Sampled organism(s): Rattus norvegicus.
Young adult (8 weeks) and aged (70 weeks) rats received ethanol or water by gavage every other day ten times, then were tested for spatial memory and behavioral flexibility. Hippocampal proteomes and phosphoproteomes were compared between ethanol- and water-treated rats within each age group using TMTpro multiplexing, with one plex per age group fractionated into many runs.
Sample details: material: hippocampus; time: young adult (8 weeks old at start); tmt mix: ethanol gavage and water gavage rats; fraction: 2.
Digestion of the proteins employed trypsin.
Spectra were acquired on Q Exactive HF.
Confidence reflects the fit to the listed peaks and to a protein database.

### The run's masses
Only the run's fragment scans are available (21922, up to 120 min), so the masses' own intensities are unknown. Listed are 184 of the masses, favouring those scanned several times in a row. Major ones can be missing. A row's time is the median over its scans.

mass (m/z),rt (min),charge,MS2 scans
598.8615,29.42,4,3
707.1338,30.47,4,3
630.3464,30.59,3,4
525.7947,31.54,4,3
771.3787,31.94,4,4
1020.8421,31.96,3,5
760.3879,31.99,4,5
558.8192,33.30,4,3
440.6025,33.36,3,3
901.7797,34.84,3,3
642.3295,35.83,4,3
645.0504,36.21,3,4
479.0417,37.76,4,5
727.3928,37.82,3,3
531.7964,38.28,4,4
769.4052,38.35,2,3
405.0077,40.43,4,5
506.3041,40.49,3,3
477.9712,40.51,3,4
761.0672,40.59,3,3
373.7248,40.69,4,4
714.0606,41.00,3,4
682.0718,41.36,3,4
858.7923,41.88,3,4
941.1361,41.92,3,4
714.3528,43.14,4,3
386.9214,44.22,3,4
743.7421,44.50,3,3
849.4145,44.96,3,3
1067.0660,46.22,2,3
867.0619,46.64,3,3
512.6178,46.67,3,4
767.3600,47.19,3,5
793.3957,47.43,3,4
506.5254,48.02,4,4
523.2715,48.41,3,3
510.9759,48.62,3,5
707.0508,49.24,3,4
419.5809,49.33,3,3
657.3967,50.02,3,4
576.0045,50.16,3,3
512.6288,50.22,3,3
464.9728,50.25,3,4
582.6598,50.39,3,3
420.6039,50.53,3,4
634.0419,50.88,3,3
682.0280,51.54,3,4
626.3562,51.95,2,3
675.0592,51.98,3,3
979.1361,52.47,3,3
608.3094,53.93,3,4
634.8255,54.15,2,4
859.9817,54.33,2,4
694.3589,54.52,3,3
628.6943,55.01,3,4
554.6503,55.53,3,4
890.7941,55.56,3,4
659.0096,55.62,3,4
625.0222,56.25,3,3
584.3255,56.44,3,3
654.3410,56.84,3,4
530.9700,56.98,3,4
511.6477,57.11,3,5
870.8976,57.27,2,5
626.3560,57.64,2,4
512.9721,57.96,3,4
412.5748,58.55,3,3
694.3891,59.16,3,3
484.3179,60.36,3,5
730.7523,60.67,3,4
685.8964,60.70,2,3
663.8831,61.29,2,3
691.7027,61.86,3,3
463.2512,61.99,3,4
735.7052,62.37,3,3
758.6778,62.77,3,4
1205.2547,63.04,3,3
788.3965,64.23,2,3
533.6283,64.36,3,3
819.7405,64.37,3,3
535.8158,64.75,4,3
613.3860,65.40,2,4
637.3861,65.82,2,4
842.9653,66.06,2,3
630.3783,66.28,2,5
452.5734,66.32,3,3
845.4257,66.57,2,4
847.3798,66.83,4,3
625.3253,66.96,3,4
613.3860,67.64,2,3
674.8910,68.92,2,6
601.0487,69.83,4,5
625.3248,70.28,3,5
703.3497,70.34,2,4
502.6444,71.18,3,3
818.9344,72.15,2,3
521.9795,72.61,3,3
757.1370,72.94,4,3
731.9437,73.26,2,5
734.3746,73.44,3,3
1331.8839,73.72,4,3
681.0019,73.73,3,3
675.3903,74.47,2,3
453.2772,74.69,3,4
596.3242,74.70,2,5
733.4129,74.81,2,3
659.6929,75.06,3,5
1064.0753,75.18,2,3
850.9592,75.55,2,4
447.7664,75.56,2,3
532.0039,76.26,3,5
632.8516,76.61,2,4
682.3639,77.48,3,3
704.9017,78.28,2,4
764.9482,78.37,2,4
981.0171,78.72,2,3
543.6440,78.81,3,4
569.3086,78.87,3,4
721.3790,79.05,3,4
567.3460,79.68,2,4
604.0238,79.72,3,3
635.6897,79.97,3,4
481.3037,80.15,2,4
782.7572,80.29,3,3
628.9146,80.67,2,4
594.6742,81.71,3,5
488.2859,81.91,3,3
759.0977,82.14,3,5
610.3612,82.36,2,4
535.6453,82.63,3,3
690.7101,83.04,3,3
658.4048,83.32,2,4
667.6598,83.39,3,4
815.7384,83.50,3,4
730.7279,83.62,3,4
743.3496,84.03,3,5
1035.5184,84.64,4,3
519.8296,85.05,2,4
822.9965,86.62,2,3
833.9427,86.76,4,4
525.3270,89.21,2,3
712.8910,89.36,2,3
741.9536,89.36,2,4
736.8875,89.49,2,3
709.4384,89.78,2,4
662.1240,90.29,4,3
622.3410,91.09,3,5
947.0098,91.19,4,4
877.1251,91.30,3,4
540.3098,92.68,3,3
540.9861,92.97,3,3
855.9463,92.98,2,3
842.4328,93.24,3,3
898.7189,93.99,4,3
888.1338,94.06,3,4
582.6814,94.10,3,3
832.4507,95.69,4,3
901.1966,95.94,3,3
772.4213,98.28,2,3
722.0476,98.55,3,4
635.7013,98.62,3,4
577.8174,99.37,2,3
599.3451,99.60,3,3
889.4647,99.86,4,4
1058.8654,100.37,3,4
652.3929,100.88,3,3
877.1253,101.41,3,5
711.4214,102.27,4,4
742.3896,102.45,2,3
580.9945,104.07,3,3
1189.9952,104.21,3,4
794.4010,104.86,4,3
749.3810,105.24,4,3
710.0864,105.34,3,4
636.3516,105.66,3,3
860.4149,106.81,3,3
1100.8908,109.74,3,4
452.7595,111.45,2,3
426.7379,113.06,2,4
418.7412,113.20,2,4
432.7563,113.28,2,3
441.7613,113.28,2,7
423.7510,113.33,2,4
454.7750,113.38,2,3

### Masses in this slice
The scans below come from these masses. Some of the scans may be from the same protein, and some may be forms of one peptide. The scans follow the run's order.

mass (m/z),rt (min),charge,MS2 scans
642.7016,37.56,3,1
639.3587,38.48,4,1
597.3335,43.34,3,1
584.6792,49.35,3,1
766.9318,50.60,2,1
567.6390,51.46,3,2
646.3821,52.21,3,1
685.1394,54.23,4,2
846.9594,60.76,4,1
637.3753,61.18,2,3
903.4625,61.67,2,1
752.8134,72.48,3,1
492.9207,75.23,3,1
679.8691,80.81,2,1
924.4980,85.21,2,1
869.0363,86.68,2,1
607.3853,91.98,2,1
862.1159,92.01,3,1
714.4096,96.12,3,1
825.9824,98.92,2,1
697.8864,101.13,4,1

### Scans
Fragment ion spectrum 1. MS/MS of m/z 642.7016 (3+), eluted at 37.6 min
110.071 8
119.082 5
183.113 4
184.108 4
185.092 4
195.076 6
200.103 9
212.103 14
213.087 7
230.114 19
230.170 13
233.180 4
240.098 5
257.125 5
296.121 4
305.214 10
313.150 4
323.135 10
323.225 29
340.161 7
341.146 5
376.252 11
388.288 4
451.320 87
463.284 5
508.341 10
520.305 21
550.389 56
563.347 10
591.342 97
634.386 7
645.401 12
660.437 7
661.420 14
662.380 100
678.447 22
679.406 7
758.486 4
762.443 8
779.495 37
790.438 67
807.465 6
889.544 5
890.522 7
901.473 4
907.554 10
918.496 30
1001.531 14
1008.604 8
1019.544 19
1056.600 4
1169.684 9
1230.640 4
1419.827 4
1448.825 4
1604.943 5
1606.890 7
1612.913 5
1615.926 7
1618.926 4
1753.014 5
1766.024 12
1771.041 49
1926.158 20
Possible sequences:
  [TMTpro]-ASGAAQQTQTQVK[TMTpro] [confident, 99%]
Fragment matches: b5 662.38, b4 591.34, y1 451.32, b6 790.44, y2 550.39, y4 779.50, b7 918.50, y3 678.45, b3 520.31, b8 1019.54, int. QT 230.11, b8-H2O 1001.53, y3-NH3 661.42, int. QT-H2O 212.10, b1 376.25, whole tag 305.21, y5 907.55, a4 563.35, int. AQ 200.10, a6 762.44, y6 1008.60, a5 634.39, y3-H2O 660.44, y5-NH3 890.52, y5-H2O 889.54, b2 463.28, int. QQ 257.13, b10-H2O 1230.64, b7-NH3 901.47

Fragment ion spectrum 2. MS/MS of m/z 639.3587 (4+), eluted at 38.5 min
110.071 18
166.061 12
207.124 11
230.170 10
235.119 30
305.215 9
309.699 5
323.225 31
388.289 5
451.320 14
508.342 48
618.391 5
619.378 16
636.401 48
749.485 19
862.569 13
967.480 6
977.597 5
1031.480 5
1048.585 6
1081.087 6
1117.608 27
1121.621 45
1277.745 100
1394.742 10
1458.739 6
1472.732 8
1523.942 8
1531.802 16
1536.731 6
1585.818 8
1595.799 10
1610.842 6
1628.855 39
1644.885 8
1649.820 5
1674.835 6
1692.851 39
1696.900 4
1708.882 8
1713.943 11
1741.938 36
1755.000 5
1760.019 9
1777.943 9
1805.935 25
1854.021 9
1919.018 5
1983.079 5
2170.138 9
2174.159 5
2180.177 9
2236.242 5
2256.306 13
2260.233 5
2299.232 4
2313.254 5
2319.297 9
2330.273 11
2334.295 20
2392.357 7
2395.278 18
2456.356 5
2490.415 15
Possible sequences:
  [TMTpro]-PHM[Oxidation]TEDNK[TMTpro]DLIQGK[TMTpro] [probable, 95%]
Fragment matches: y2 508.34, y3 636.40, b9 1692.85, b9-CH4SO 1628.86, b10-CH4SO 1741.94, b10 1805.94, y4 749.49, imm(H) 110.07, y3-NH3 619.38, y1 451.32, y5 862.57, whole tag 305.22, a10 1777.94, y8 1523.94, b9-H2O 1674.84, b6-CH4SO 967.48, b11 1919.02, b6 1031.48, b12-CH4SO 1983.08, y3-H2O 618.39, y6 977.60

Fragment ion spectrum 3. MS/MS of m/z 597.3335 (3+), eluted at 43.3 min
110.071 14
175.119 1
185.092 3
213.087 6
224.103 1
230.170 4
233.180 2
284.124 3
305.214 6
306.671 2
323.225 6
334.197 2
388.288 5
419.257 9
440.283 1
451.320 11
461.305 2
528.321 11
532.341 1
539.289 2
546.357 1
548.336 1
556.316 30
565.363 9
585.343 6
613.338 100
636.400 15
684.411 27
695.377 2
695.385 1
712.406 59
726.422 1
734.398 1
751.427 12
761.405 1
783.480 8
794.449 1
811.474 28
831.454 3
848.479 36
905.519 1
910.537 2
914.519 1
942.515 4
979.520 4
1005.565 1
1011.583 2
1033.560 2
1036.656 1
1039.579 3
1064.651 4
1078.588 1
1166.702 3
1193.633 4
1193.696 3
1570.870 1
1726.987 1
Possible sequences:
  [TMTpro]-NHGVVMPDANK[TMTpro] [confident, 99%]
Fragment matches: b3 613.34, b4 712.41, y5 848.48, b2 556.32, b5 811.47, a4 684.41, y3 636.40, imm(H) 110.07, y4 751.43, a2 528.32, y1 451.32, b1 419.26, y2 565.36, a5 783.48, a3 585.34, int. PD 213.09, whole tag 305.21, y6 979.52, b6 942.52, y5-NH3 831.45, int. PDA 284.12, int. PD-CO 185.09, b2-NH3 539.29, b4-NH3 695.38, y2-NH3 548.34, y7 1078.59, b5-NH3 794.45, y4-NH3 734.40, a6 914.52

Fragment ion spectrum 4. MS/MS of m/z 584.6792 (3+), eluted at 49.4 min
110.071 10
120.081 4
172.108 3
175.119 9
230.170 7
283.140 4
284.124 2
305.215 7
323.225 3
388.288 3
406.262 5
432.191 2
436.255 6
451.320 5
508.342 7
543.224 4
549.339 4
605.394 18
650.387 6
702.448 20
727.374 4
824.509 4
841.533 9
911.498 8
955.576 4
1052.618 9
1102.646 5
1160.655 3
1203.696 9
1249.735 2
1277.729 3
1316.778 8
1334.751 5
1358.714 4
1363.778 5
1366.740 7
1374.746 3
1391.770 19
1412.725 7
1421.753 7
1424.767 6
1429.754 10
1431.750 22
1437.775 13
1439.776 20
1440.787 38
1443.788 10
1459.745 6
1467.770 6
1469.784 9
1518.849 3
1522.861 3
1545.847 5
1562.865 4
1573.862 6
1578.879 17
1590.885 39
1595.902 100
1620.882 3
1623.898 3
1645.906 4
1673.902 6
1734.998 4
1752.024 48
Possible sequences:
  [TMTpro]-MLTFNPHK[TMTpro]R [probable, 90%]
Fragment matches: parent 1752.02, imm(H) 110.07, y4 841.53, y1 175.12, y7 1203.70, b5 911.50, y8 1316.78, whole tag 305.22, b1 436.26, b3 650.39, y6 1102.65, b2 549.34, y4-NH3 824.51, imm(F) 120.08, y5 955.58

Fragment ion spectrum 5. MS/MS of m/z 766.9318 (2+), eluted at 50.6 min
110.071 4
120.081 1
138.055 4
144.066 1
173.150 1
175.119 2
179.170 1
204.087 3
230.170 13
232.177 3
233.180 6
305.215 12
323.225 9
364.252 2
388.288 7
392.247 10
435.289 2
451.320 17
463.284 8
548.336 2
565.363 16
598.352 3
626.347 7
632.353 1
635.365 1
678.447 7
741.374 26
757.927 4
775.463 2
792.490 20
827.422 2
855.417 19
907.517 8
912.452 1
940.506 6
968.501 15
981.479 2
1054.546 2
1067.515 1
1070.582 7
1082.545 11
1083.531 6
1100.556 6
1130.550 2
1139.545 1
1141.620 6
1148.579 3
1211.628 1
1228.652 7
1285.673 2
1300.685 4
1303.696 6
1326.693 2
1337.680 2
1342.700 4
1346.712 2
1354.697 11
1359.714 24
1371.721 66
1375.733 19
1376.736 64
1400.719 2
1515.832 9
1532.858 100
Possible sequences:
  [TMTpro]-SAYDNLNK[TMTpro] [confident, 99%]
Fragment matches: parent 1532.86, b4 741.37, y4 792.49, b5 855.42, y1 451.32, y2 565.36, b6 968.50, whole tag 305.22, b7 1082.55, b1 392.25, y5 907.52, b2 463.28, b3 626.35, y3 678.45, y6 1070.58, y7 1141.62, a6 940.51, parent-H2O++ 757.93, a3 598.35, y4-NH3 775.46, a7 1054.55, a5 827.42, a2 435.29, y2-NH3 548.34, a1 364.25

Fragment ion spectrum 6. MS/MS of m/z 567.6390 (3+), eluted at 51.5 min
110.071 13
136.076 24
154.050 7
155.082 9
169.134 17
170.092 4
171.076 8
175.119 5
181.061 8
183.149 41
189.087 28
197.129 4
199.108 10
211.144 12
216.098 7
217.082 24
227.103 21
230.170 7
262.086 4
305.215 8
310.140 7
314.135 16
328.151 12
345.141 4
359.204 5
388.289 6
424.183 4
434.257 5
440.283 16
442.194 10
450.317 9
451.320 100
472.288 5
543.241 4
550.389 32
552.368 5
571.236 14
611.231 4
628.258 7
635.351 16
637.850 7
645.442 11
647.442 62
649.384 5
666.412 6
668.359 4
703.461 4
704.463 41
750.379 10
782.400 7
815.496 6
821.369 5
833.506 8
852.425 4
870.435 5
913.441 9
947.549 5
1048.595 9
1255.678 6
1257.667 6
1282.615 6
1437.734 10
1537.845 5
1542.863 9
Possible sequences:
  SEPIPETNEGPVK[TMTpro] [confident, 99%]
Fragment matches: y1 451.32, y3 647.44, y4 704.46, int. PI-CO 183.15, y2 550.39, a2 189.09, b2 217.08, int. EP 227.10, int. PV-CO 169.13, b3 314.14, int. PETNE 571.24, int. PI 211.14, int. PET 328.15, int. EP-CO 199.11, int. PETN 442.19, int. GP 155.08, y7 1048.60, whole tag 305.22, y5 833.51, int. PETNEG 628.26, y9++ 637.85, int. PET-H2O 310.14, int. TN 216.10, y9-NH3 1257.67, y5-H2O 815.50, y6 947.55, int. PV 197.13, int. ETN 345.14

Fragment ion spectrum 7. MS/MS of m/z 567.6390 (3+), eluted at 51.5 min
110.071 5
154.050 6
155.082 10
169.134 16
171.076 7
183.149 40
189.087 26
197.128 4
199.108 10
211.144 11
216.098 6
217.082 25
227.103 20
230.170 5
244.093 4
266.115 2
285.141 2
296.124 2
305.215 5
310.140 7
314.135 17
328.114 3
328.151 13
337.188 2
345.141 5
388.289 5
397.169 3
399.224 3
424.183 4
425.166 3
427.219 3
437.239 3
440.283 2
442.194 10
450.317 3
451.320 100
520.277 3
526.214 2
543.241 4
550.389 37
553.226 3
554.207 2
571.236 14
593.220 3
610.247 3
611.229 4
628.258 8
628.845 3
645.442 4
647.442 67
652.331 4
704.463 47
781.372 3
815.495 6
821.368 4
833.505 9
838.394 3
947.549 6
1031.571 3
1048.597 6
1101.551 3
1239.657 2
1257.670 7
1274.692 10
The same precursor as scan 6 and at about the same time. Recurring here: that scan's b3, y1, y2, y3, y4, y5, y6 and y7.
Possible sequences:
  SEPIPETNEGPVK[TMTpro] [confident, 99%]
Fragment matches: y1 451.32, y3 647.44, y4 704.46, int. PI-CO 183.15, y2 550.39, a2 189.09, b2 217.08, int. EP 227.10, b3 314.14, int. PV-CO 169.13, int. PETNE 571.24, int. PET 328.15, int. PI 211.14, int. EP-CO 199.11, int. GP 155.08, int. PETN 442.19, y9 1274.69, y5 833.51, int. PETNEG 628.26, int. PET-H2O 310.14, y9-NH3 1257.67, y7 1048.60, y5-H2O 815.50, int. TN 216.10, y6 947.55, whole tag 305.22, int. ETN 345.14, int. PIPETN 652.33, int. PV 197.13, int. NE 244.09, int. EPIP 437.24, b4 427.22, y9-H2O++ 628.85, a4 399.22, y7-NH3 1031.57, b3-H2O 296.12

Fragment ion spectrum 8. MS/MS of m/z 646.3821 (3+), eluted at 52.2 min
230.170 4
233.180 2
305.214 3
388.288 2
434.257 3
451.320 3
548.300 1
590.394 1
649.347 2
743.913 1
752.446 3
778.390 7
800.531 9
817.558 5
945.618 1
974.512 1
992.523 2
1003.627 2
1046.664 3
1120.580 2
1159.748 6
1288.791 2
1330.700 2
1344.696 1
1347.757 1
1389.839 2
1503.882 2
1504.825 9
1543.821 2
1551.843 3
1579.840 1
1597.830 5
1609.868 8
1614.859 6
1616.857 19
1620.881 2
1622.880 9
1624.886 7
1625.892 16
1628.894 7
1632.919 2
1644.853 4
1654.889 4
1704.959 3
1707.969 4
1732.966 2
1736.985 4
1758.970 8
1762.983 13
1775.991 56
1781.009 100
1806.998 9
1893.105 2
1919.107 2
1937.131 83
Possible sequences:
  [TMTpro]-ENTELTQPLRK[TMTpro] [probable, 90%]
Fragment matches: parent 1937.13, y4-NH3 800.53, b4 778.39, y7 1159.75, y4 817.56, y1 451.32, y6 1046.66, whole tag 305.21, b1 434.26, y10++ 752.45, b7 1120.58, b6 992.52, y9 1389.84, y10 1503.88, y8 1288.79, b3 649.35, b10++ 743.91, b6-H2O 974.51, b2 548.30, y2-NH3 590.39, y5 945.62

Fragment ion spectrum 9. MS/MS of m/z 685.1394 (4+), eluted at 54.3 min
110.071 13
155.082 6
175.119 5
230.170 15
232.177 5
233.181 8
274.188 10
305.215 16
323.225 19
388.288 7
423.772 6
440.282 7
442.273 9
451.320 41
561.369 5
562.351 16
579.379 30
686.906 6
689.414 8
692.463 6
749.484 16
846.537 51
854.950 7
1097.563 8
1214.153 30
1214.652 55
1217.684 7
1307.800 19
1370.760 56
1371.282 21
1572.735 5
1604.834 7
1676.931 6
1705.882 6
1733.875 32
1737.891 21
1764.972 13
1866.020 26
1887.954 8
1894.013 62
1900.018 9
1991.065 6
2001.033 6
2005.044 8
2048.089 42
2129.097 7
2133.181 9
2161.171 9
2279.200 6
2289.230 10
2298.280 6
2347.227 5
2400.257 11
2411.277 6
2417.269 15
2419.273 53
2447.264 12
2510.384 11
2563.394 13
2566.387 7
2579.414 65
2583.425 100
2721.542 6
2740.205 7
Possible sequences:
  [TMTpro]-TT[Phospho]GGAVPGPRTAPRSVPGIGAK[TMTpro] with an M+2 precursor [unlikely, 20%]
  [TMTpro]-T[Phospho]TGGAVPGPRTAPRSVPGIGAK[TMTpro] with an M+2 precursor [unlikely, 20%]
  [TMTpro]-TTGGAVPGPRTAPRS[Phospho]VPGIGAK[TMTpro] with an M+2 precursor [unlikely, 15%]
Fragment matches (top candidate): y6 846.54, y1 451.32, y3 579.38, whole tag 305.22, y5 749.48, y3-NH3 562.35, y6++ 423.77, y4 692.46, y3-H2O 561.37

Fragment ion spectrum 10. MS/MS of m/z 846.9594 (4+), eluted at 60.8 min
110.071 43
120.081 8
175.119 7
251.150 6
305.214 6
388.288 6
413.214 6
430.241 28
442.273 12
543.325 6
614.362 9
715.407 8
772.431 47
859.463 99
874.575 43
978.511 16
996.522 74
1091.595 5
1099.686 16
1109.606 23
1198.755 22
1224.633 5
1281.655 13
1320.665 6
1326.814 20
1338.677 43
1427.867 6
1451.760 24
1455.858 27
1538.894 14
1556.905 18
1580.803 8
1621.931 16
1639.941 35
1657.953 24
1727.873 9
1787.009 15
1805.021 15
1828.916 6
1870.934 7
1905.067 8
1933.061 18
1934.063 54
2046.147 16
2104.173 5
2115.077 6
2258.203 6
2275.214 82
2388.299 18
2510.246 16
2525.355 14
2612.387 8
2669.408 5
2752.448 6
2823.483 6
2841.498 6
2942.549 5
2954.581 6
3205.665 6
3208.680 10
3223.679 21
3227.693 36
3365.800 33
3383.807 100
Possible sequences:
  [TMTpro]-HK[TMTpro]PGAVQETTFELGGDIHSGTALPASR [confident, 99%]
Fragment matches: y9 859.46, y10 996.52, b12 1934.06, y8 772.43, imm(H) 110.07, y14 1338.68, b2 874.58, b10-H2O 1639.94, y4 430.24, b8 1455.86, y15 1451.76, b10 1657.95, y11 1109.61, b6 1198.76, b7 1326.81, b9 1556.91, y10-H2O 978.51, b5 1099.69, b11 1805.02, b11-H2O 1787.01, b9-H2O 1538.89, y13 1281.66, b1 442.27, y17 1727.87, y6 614.36, imm(F) 120.08, y7 715.41, y16 1580.80, y1 175.12, y5 543.33, a8 1427.87, b16-H2O 2258.20, y14-H2O 1320.67, int. IH 251.15, y4-NH3 413.21, whole tag 305.21, y18 1828.92, b14 2104.17, y11-H2O 1091.60, y12 1224.63

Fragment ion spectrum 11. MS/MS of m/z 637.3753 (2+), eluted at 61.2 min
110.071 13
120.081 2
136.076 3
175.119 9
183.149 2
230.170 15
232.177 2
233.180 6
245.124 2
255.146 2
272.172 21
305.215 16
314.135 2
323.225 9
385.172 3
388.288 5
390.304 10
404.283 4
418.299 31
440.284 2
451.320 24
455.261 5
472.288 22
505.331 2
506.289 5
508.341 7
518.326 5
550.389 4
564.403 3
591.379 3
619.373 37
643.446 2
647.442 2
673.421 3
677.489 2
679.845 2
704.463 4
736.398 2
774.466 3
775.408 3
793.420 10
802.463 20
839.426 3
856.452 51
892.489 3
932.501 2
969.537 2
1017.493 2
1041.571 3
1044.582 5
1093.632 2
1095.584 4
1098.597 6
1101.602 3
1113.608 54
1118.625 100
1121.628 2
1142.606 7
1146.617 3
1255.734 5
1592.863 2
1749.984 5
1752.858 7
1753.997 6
Possible sequences:
  [TMTpro]-LPSAEPLSR [probable, 95%]
Fragment matches: y8 856.45, b1 418.30, y4 472.29, b5 802.46, whole tag 305.22, a1 390.30, y1 175.12, y4-NH3 455.26, b4 673.42, y8-NH3 839.43, int. PSAE 385.17, a5 774.47, y2-NH3 245.12
Apparently also in the isolation window: [TMTpro]-VNMSGVSSSNGVVDPR, 3+, precursor 637.00. Ions: y2 272.17, b2 518.33, b4 736.40, b5 793.42, b6 892.49, y10 1017.49

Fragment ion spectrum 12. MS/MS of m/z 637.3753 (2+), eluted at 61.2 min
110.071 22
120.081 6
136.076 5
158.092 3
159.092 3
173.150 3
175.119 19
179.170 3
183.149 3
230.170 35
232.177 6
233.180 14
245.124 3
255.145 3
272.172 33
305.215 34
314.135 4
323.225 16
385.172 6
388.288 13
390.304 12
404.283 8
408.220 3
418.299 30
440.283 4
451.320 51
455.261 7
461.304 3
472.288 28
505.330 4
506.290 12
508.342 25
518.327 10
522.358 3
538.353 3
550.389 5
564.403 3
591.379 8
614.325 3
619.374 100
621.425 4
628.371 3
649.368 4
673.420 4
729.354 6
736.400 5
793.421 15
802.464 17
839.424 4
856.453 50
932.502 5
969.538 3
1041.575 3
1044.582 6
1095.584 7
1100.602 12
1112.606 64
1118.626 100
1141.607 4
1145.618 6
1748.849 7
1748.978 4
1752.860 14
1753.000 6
The same precursor as scan 11 and at about the same time. The peaks in common include scan 11's b1, b4, b5, y1, y4 and y8.
Possible sequences:
  [TMTpro]-LPSAEPLSR [confident, 98%]
Fragment matches: y8 856.45, whole tag 305.22, b1 418.30, y4 472.29, y1 175.12, b5 802.46, a1 390.30, y4-NH3 455.26, y8-NH3 839.42, b4 673.42, parent-H2O++ 628.37, y1-NH3 158.09, y2-NH3 245.12

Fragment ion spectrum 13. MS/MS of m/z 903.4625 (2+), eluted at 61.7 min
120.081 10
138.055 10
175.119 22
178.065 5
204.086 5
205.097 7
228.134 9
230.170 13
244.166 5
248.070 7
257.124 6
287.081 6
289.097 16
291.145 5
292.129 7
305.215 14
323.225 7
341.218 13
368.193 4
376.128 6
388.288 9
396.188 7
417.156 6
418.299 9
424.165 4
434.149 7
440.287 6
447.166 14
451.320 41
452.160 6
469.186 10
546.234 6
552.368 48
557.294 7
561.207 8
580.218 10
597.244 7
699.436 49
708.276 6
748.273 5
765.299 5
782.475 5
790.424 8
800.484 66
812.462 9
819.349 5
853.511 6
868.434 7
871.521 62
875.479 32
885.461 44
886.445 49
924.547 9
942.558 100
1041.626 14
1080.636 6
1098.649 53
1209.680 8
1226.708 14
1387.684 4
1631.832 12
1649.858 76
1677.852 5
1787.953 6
Possible sequences:
  FGSC[Carbamidomethyl]QQGVAATFTK[TMTpro] [confident, 99%]
Fragment matches: y6 942.56, y4 800.48, y5 871.52, y8 1098.65, y3 699.44, y2 552.37, y1 451.32, int. C[Carbamidomethyl]Q 289.10, y9 1226.71, y7 1041.63, whole tag 305.22, b5 580.22, imm(F) 120.08, y6-H2O 924.55, int. GVA 228.13, y9-NH3 1209.68, int. SC[Carbamidomethyl] 248.07, b4-H2O 434.15, b3 292.13, b2 205.10, int. C[Carbamidomethyl]QQ 417.16, int. QQ 257.12, int. SC[Carbamidomethyl]Q 376.13, y5-H2O 853.51, b6 708.28, y8-H2O 1080.64, b4 452.16, b7 765.30, y4-H2O 782.48, b7-NH3 748.27, a4 424.17

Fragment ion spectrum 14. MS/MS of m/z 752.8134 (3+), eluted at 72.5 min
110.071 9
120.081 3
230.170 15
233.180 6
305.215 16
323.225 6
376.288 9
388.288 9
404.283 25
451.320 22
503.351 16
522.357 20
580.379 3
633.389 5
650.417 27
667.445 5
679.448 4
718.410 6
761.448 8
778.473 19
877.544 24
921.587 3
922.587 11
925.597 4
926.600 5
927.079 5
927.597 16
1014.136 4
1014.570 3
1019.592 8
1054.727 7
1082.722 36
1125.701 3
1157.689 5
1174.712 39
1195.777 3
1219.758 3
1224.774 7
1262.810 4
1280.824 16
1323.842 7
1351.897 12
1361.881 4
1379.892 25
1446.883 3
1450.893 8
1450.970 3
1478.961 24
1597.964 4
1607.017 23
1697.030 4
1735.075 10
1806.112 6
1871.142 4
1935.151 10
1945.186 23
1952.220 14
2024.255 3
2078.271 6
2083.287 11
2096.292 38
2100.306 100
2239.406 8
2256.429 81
Possible sequences:
  [TMTpro]-VVFK[TMTpro]PTVVQQAK[TMTpro] [confident, 99%]
Fragment matches: parent 2256.43, y8 1174.71, b4 1082.72, b3 650.42, b1 404.28, b7 1379.89, b8 1478.96, y5 877.54, b9 1607.02, y1 451.32, y2 522.36, y4 778.47, b6 1280.82, b2 503.35, whole tag 305.22, a7 1351.90, b10 1735.08, a1 376.29, y4-NH3 761.45, a4 1054.73, b11 1806.11, y11++ 927.08, y8-NH3 1157.69, y3-NH3 633.39, b7-H2O 1361.88, int. VFK[TMTpro] 679.45, b6-H2O 1262.81, int. FK[TMTpro] 580.38, a8 1450.97, imm(F) 120.08

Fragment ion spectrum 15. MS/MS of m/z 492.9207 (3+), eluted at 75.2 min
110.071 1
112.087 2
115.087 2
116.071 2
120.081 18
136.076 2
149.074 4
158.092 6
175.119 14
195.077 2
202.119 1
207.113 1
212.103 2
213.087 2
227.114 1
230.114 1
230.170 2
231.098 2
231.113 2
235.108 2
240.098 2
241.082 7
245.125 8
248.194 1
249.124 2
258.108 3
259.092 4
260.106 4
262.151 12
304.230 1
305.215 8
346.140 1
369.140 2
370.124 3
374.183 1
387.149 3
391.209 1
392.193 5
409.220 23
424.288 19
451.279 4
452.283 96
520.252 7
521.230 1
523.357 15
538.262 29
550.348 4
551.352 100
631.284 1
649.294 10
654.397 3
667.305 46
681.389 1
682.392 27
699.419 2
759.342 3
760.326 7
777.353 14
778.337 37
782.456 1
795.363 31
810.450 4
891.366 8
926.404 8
Possible sequences:
  [TMTpro]-FVMQEEFSR [confident, 99%]
Fragment matches: b2 551.35, b1 452.28, y5 667.31, y6-NH3 778.34, y6 795.36, y4 538.26, b3 682.39, y3 409.22, a1 424.29, imm(F) 120.08, a2 523.36, y6-H2O 777.35, y1 175.12, y2 262.15, y5-H2O 649.29, whole tag 305.22, y2-NH3 245.13, y7 926.40, int. EE-H2O 241.08, y4-H2O 520.25, y1-NH3 158.09, y3-NH3 392.19, b4 810.45, int. EE 259.09, int. MQ 260.11, int. QE 258.11, a3 654.40, int. QEE 387.15, imm(R-NH3) 112.09, int. QE-H2O 240.10, int. FS 235.11, int. EE-CO 231.10, int. QEE-H2O 369.14, y3-H2O 391.21, int. FS-CO 207.11, int. QE-CO 230.11, a4 782.46, y4-NH3 521.23

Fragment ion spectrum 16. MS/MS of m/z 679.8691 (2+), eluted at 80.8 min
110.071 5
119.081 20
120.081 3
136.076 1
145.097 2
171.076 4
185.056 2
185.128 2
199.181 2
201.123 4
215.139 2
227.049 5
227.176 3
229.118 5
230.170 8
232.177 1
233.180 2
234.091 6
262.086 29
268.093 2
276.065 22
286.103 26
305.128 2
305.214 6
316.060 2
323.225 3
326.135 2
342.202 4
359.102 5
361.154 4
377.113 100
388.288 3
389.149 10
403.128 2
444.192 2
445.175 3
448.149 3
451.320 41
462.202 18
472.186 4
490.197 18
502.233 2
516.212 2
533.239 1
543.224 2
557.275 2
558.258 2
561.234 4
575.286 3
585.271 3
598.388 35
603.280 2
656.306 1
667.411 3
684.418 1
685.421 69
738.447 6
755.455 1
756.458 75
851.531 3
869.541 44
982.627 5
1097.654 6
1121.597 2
Possible sequences:
  TC[Carbamidomethyl]DILASFK[TMTpro] [confident, 99%]
Fragment matches: b3 377.11, y4 756.46, y3 685.42, y5 869.54, y1 451.32, y2 598.39, b2 262.09, int. C[Carbamidomethyl]D 276.07, a4 462.20, b4 490.20, int. C[Carbamidomethyl]DI 389.15, y4-H2O 738.45, y7 1097.65, a2 234.09, whole tag 305.21, y6 982.63, int. DI 229.12, b3-H2O 359.10, int. DI-CO 201.12, b4-H2O 472.19, int. DIL 342.20, imm(F) 120.08, y3-H2O 667.41, y5-H2O 851.53, b5-H2O 585.27, int. IL 227.18, a5 575.29, b5 603.28, int. IL-CO 199.18, int. LA 185.13, int. C[Carbamidomethyl]DIL 502.23, b6-H2O 656.31

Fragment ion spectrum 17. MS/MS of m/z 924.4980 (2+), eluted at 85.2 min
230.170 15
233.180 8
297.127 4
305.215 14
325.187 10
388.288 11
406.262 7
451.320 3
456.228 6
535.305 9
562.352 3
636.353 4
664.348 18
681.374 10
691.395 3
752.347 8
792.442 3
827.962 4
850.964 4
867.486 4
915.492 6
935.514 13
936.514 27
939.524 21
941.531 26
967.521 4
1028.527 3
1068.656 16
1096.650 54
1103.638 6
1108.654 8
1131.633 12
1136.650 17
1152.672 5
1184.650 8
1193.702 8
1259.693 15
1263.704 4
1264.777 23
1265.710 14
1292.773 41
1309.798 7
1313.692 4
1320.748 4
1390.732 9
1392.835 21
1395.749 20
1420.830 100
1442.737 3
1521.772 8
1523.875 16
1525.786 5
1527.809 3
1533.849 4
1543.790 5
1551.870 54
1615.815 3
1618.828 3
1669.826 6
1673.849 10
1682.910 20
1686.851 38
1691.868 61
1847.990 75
Possible sequences:
  [TMTpro]-TEEK[TMTpro]PVQMMF [confident, 99%]
Fragment matches: b7 1420.83, parent 1847.99, b8 1551.87, b4 1096.65, b6 1292.77, a6 1264.78, a7 1392.84, b9 1682.91, b3 664.35, a8 1523.88, a4 1068.66, whole tag 305.22, int. PVQ 325.19, b2 535.31, y7 1184.65, b5 1193.70, y6 752.35, b1 406.26, int. PVQM 456.23, parent-H2O++ 915.49, a3 636.35, b8-H2O 1533.85, y2 297.13, y8 1313.69, y9 1442.74, int. EEK[TMTpro] 691.40

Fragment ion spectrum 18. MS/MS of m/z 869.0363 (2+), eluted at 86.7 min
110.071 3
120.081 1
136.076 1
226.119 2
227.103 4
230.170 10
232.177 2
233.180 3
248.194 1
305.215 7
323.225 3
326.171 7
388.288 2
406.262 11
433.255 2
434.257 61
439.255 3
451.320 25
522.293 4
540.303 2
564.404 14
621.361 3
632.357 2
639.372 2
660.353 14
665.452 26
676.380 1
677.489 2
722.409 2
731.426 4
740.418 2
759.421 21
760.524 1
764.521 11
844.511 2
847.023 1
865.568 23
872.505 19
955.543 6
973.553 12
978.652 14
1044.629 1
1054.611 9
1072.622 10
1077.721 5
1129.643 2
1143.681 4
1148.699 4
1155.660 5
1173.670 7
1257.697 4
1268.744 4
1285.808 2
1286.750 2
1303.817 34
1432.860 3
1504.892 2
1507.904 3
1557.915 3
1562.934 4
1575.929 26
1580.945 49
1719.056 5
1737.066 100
Possible sequences:
  [TMTpro]-EPEVITVTLK[TMTpro] [confident, 99%]
Fragment matches: parent 1737.07, b1 434.26, y9 1303.82, y3 665.45, y1 451.32, y5 865.57, b4 759.42, b5 872.51, b3 660.35, y2 564.40, y6 978.65, b6 973.55, a1 406.26, y4 764.52, b7 1072.62, b7-H2O 1054.61, whole tag 305.22, int. PEV 326.17, b8 1173.67, b6-H2O 955.54, y7 1077.72, b8-H2O 1155.66, a4 731.43, b9-H2O 1268.74, int. PE 227.10, int. PEVI 439.26, int. PEVIT 540.30, y9-H2O 1285.81, a3 632.36, b9 1286.75, a5 844.51, int. PEVITV 639.37, a7 1044.63

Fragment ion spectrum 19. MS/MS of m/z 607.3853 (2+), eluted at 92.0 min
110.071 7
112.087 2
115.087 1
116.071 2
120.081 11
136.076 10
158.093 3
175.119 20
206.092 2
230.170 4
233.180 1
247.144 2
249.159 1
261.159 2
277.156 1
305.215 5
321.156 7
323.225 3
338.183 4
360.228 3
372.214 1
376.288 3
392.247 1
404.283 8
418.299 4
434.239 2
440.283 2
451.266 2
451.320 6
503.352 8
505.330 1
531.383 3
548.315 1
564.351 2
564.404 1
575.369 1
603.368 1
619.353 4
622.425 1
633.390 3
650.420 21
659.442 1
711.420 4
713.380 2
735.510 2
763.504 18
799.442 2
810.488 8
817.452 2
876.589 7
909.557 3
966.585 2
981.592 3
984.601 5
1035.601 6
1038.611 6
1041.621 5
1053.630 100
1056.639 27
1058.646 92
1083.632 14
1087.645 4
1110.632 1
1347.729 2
Possible sequences:
  [TMTpro]-VVFIIYR [confident, 99%]
Fragment matches: b3 650.42, y1 175.12, b4 763.50, imm(F) 120.08, imm(Y) 136.08, b1 404.28, y6 810.49, b2 503.35, b5 876.59, y2-NH3 321.16, whole tag 305.22, y5 711.42, y2 338.18, y1-NH3 158.09, a1 376.29, int. VFI 360.23, a4 735.51, y3-NH3 434.24, y3 451.27, y4 564.35, imm(R-NH3) 112.09, a3 622.43

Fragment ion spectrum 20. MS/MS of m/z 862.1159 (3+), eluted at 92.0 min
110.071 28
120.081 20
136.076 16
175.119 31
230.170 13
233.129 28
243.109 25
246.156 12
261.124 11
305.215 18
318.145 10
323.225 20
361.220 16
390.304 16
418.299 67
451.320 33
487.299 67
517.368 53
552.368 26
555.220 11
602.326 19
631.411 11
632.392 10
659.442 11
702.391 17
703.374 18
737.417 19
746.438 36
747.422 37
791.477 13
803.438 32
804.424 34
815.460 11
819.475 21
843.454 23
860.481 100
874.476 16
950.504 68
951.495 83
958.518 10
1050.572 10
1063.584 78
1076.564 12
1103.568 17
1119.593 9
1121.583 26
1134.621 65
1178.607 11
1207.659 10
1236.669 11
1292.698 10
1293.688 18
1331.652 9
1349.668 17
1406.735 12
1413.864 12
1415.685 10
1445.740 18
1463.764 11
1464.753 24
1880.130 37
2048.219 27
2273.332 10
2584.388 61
Possible sequences: none found

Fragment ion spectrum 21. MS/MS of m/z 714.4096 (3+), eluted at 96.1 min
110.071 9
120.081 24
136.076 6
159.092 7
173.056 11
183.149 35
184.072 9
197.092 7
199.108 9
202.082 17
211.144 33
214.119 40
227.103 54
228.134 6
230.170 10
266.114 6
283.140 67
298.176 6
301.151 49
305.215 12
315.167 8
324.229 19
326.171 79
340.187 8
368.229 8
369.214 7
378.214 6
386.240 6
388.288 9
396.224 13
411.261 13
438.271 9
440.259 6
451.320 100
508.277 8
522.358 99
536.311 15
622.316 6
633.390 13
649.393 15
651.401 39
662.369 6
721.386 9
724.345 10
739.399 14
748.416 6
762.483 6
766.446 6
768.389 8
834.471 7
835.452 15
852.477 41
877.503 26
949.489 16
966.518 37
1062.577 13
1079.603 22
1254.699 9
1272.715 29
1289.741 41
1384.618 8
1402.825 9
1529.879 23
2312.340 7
Possible sequences:
  VNSLPEVLPILNSNEAK[TMTpro] [confident, 99%]
Fragment matches: y1 451.32, y2 522.36, int. PEV 326.17, b3-H2O 283.14, int. PE 227.10, b3 301.15, b8 852.48, b12 1289.74, b2 214.12, y3 651.40, y6 966.52, int. LP-CO 183.15, int. LP 211.14, b12-NH3 1272.72, y7 1079.60, int. LPI 324.23, int. NS 202.08, y6-NH3 949.49, b8-NH3 835.45, int. PEVLPI 649.39, int. PEVLP 536.31, b7 739.40, y7-NH3 1062.58, y3-H2O 633.39, b4-H2O 396.22, whole tag 305.22, y10 1402.83, int. NS-H2O 184.07, int. PILN 438.27, int. PE-CO 199.11, b7-H2O 721.39, int. LPE 340.19, int. NSL 315.17, b8-H2O 834.47, b2-NH3 197.09, b6-H2O 622.32, int. SLP 298.18, int. LN 228.13, y4-NH3 748.42

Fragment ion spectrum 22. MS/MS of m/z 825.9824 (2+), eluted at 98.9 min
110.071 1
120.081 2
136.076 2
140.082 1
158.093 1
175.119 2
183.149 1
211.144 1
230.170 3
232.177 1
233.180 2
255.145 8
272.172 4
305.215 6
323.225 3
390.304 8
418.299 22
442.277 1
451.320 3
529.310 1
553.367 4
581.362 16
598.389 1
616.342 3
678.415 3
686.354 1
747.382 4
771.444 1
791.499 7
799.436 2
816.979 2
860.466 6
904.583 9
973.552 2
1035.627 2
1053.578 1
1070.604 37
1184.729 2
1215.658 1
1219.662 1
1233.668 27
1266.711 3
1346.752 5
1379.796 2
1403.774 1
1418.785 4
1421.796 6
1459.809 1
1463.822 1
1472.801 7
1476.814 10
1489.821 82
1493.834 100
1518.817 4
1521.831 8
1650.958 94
Possible sequences:
  [TMTpro]-LYPILMSSGLPR [confident, 99%]
Fragment matches: parent 1650.96, y10 1070.60, y11 1233.67, b1 418.30, b2 581.36, b5 904.58, a1 390.30, y2-NH3 255.15, b4 791.50, whole tag 305.22, y8 860.47, y2 272.17, a2 553.37, y7 747.38, y6 616.34, b9 1266.71, b3 678.42, y9 973.55, y1 175.12, b6 1035.63, parent-H2O++ 816.98, imm(Y) 136.08, b10 1379.80, y4 442.28, y5 529.31, y10-NH3 1053.58, y1-NH3 158.09, y11-H2O 1215.66

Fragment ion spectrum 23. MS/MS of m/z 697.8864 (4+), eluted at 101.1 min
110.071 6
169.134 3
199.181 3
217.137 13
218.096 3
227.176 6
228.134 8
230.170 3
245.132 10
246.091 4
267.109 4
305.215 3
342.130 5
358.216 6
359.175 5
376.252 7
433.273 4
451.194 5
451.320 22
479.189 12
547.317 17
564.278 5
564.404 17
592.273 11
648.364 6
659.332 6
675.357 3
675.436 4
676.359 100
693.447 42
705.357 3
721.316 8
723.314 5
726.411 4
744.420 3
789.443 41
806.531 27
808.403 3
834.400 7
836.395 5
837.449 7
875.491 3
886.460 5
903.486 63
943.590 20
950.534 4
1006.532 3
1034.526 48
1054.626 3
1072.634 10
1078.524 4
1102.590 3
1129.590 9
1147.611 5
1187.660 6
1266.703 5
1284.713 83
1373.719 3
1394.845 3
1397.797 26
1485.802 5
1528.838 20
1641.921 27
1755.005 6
Possible sequences:
  [TMTpro]-AGNELNMIIMLPDEHIELK[TMTpro] [confident, 99%]
Fragment matches: b4 676.36, y8 1284.71, b6 903.49, b7 1034.53, y3 693.45, b5 789.44, y4 806.53, y11 1641.92, y9 1397.80, y1 451.32, y10 1528.84, y5 943.59, y2 564.40, b3 547.32, int. MI-CO 217.14, int. PDEH 479.19, int. PDEHI 592.27, int. MI 245.13, y6 1072.63, b8-H2O 1129.59, int. LN 228.13, int. PDEHIE 721.32, b1 376.25, a4 648.36, b4-NH3 659.33, int. II 227.18, y12 1755.01, y7 1187.66, y6+++ 358.22, imm(H) 110.07, y8-H2O 1266.70, int. PDE 342.13, b8 1147.61, b6-NH3 886.46, int. LNM 359.18, int. EH 267.11, int. NM 246.09, b2 433.27, y3-H2O 675.44, int. II-CO 199.18, y6-H2O 1054.63, a6 875.49, a7 1006.53, b10-H2O 1373.72, int. NM-CO 218.10, whole tag 305.22

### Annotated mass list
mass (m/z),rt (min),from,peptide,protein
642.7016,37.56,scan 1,[TMTpro]-ASGAAQQTQTQVK[TMTpro],Synrg
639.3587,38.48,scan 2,[TMTpro]-PHM[Oxidation]TEDNK[TMTpro]DLIQGK[TMTpro],Pdia3
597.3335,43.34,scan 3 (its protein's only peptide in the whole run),[TMTpro]-NHGVVMPDANK[TMTpro],Aldh6a1 (rests on one peptide)
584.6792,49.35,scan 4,[TMTpro]-MLTFNPHK[TMTpro]R,Mapk1
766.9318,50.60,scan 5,[TMTpro]-SAYDNLNK[TMTpro],Mapk1
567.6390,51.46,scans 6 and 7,SEPIPETNEGPVK[TMTpro],Pdia3
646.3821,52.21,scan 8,[TMTpro]-ENTELTQPLRK[TMTpro],Afdn
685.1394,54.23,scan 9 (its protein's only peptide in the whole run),[TMTpro]-TT[Phospho]GGAVPGPRTAPRSVPGIGAK[TMTpro] with an M+2 precursor (only a guess),"Kif26a, if the peptide is right (rests on one peptide)"
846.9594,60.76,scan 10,[TMTpro]-HK[TMTpro]PGAVQETTFELGGDIHSGTALPASR,Afdn
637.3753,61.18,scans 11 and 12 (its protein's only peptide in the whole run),[TMTpro]-LPSAEPLSR,Sspn (rests on one peptide)
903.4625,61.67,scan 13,FGSC[Carbamidomethyl]QQGVAATFTK[TMTpro],Itga6
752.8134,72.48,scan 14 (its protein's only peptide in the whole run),[TMTpro]-VVFK[TMTpro]PTVVQQAK[TMTpro],Itih5 (rests on one peptide)
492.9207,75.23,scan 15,[TMTpro]-FVMQEEFSR,Pdia3
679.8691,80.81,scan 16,TC[Carbamidomethyl]DILASFK[TMTpro],Serpinb6a
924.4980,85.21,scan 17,[TMTpro]-TEEK[TMTpro]PVQMMF,Serpinb6a
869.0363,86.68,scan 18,[TMTpro]-EPEVITVTLK[TMTpro],Afdn
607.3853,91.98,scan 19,[TMTpro]-VVFIIYR,Adgrl2
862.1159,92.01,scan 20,unassigned,-
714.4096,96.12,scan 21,VNSLPEVLPILNSNEAK[TMTpro],Itga6
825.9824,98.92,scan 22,[TMTpro]-LYPILMSSGLPR,Synrg
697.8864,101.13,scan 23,[TMTpro]-AGNELNMIIMLPDEHIELK[TMTpro],Serpinb6a

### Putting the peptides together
- Scans 1 and 22: 2 peptides of Synergin gamma (Synrg, Q9JKC9). These scans cover residues 419-430 and 691-703 of its 1329 residues.
- Scans 2, 6, 7 and 15: 3 peptides of Protein disulfide-isomerase A3 (Pdia3, P11598). These scans cover residues 245-258, 336-344 and 367-379 of its 505 residues.
- Scans 4 and 5: 2 peptides of Mitogen-activated protein kinase 1 (Mapk1, P63086). These scans cover residues 39-46 and 291-299 of its 358 residues.
- Scans 8, 10 and 18: 3 peptides of Afadin (Afdn, O35889). These scans cover residues 524-550 and 1000-1020 of its 1829 residues.
- Scans 13 and 21: 2 peptides of Integrin subunit alpha 6 (Itga6, G3V667). These scans cover residues 185-198 and 636-652 of its 1112 residues.
- Scans 16, 17 and 23: 3 peptides of Serpin B6 (Serpinb6a, A0ABK0LM84). These scans cover residues 165-173, 258-267 and 290-308 of its 443 residues.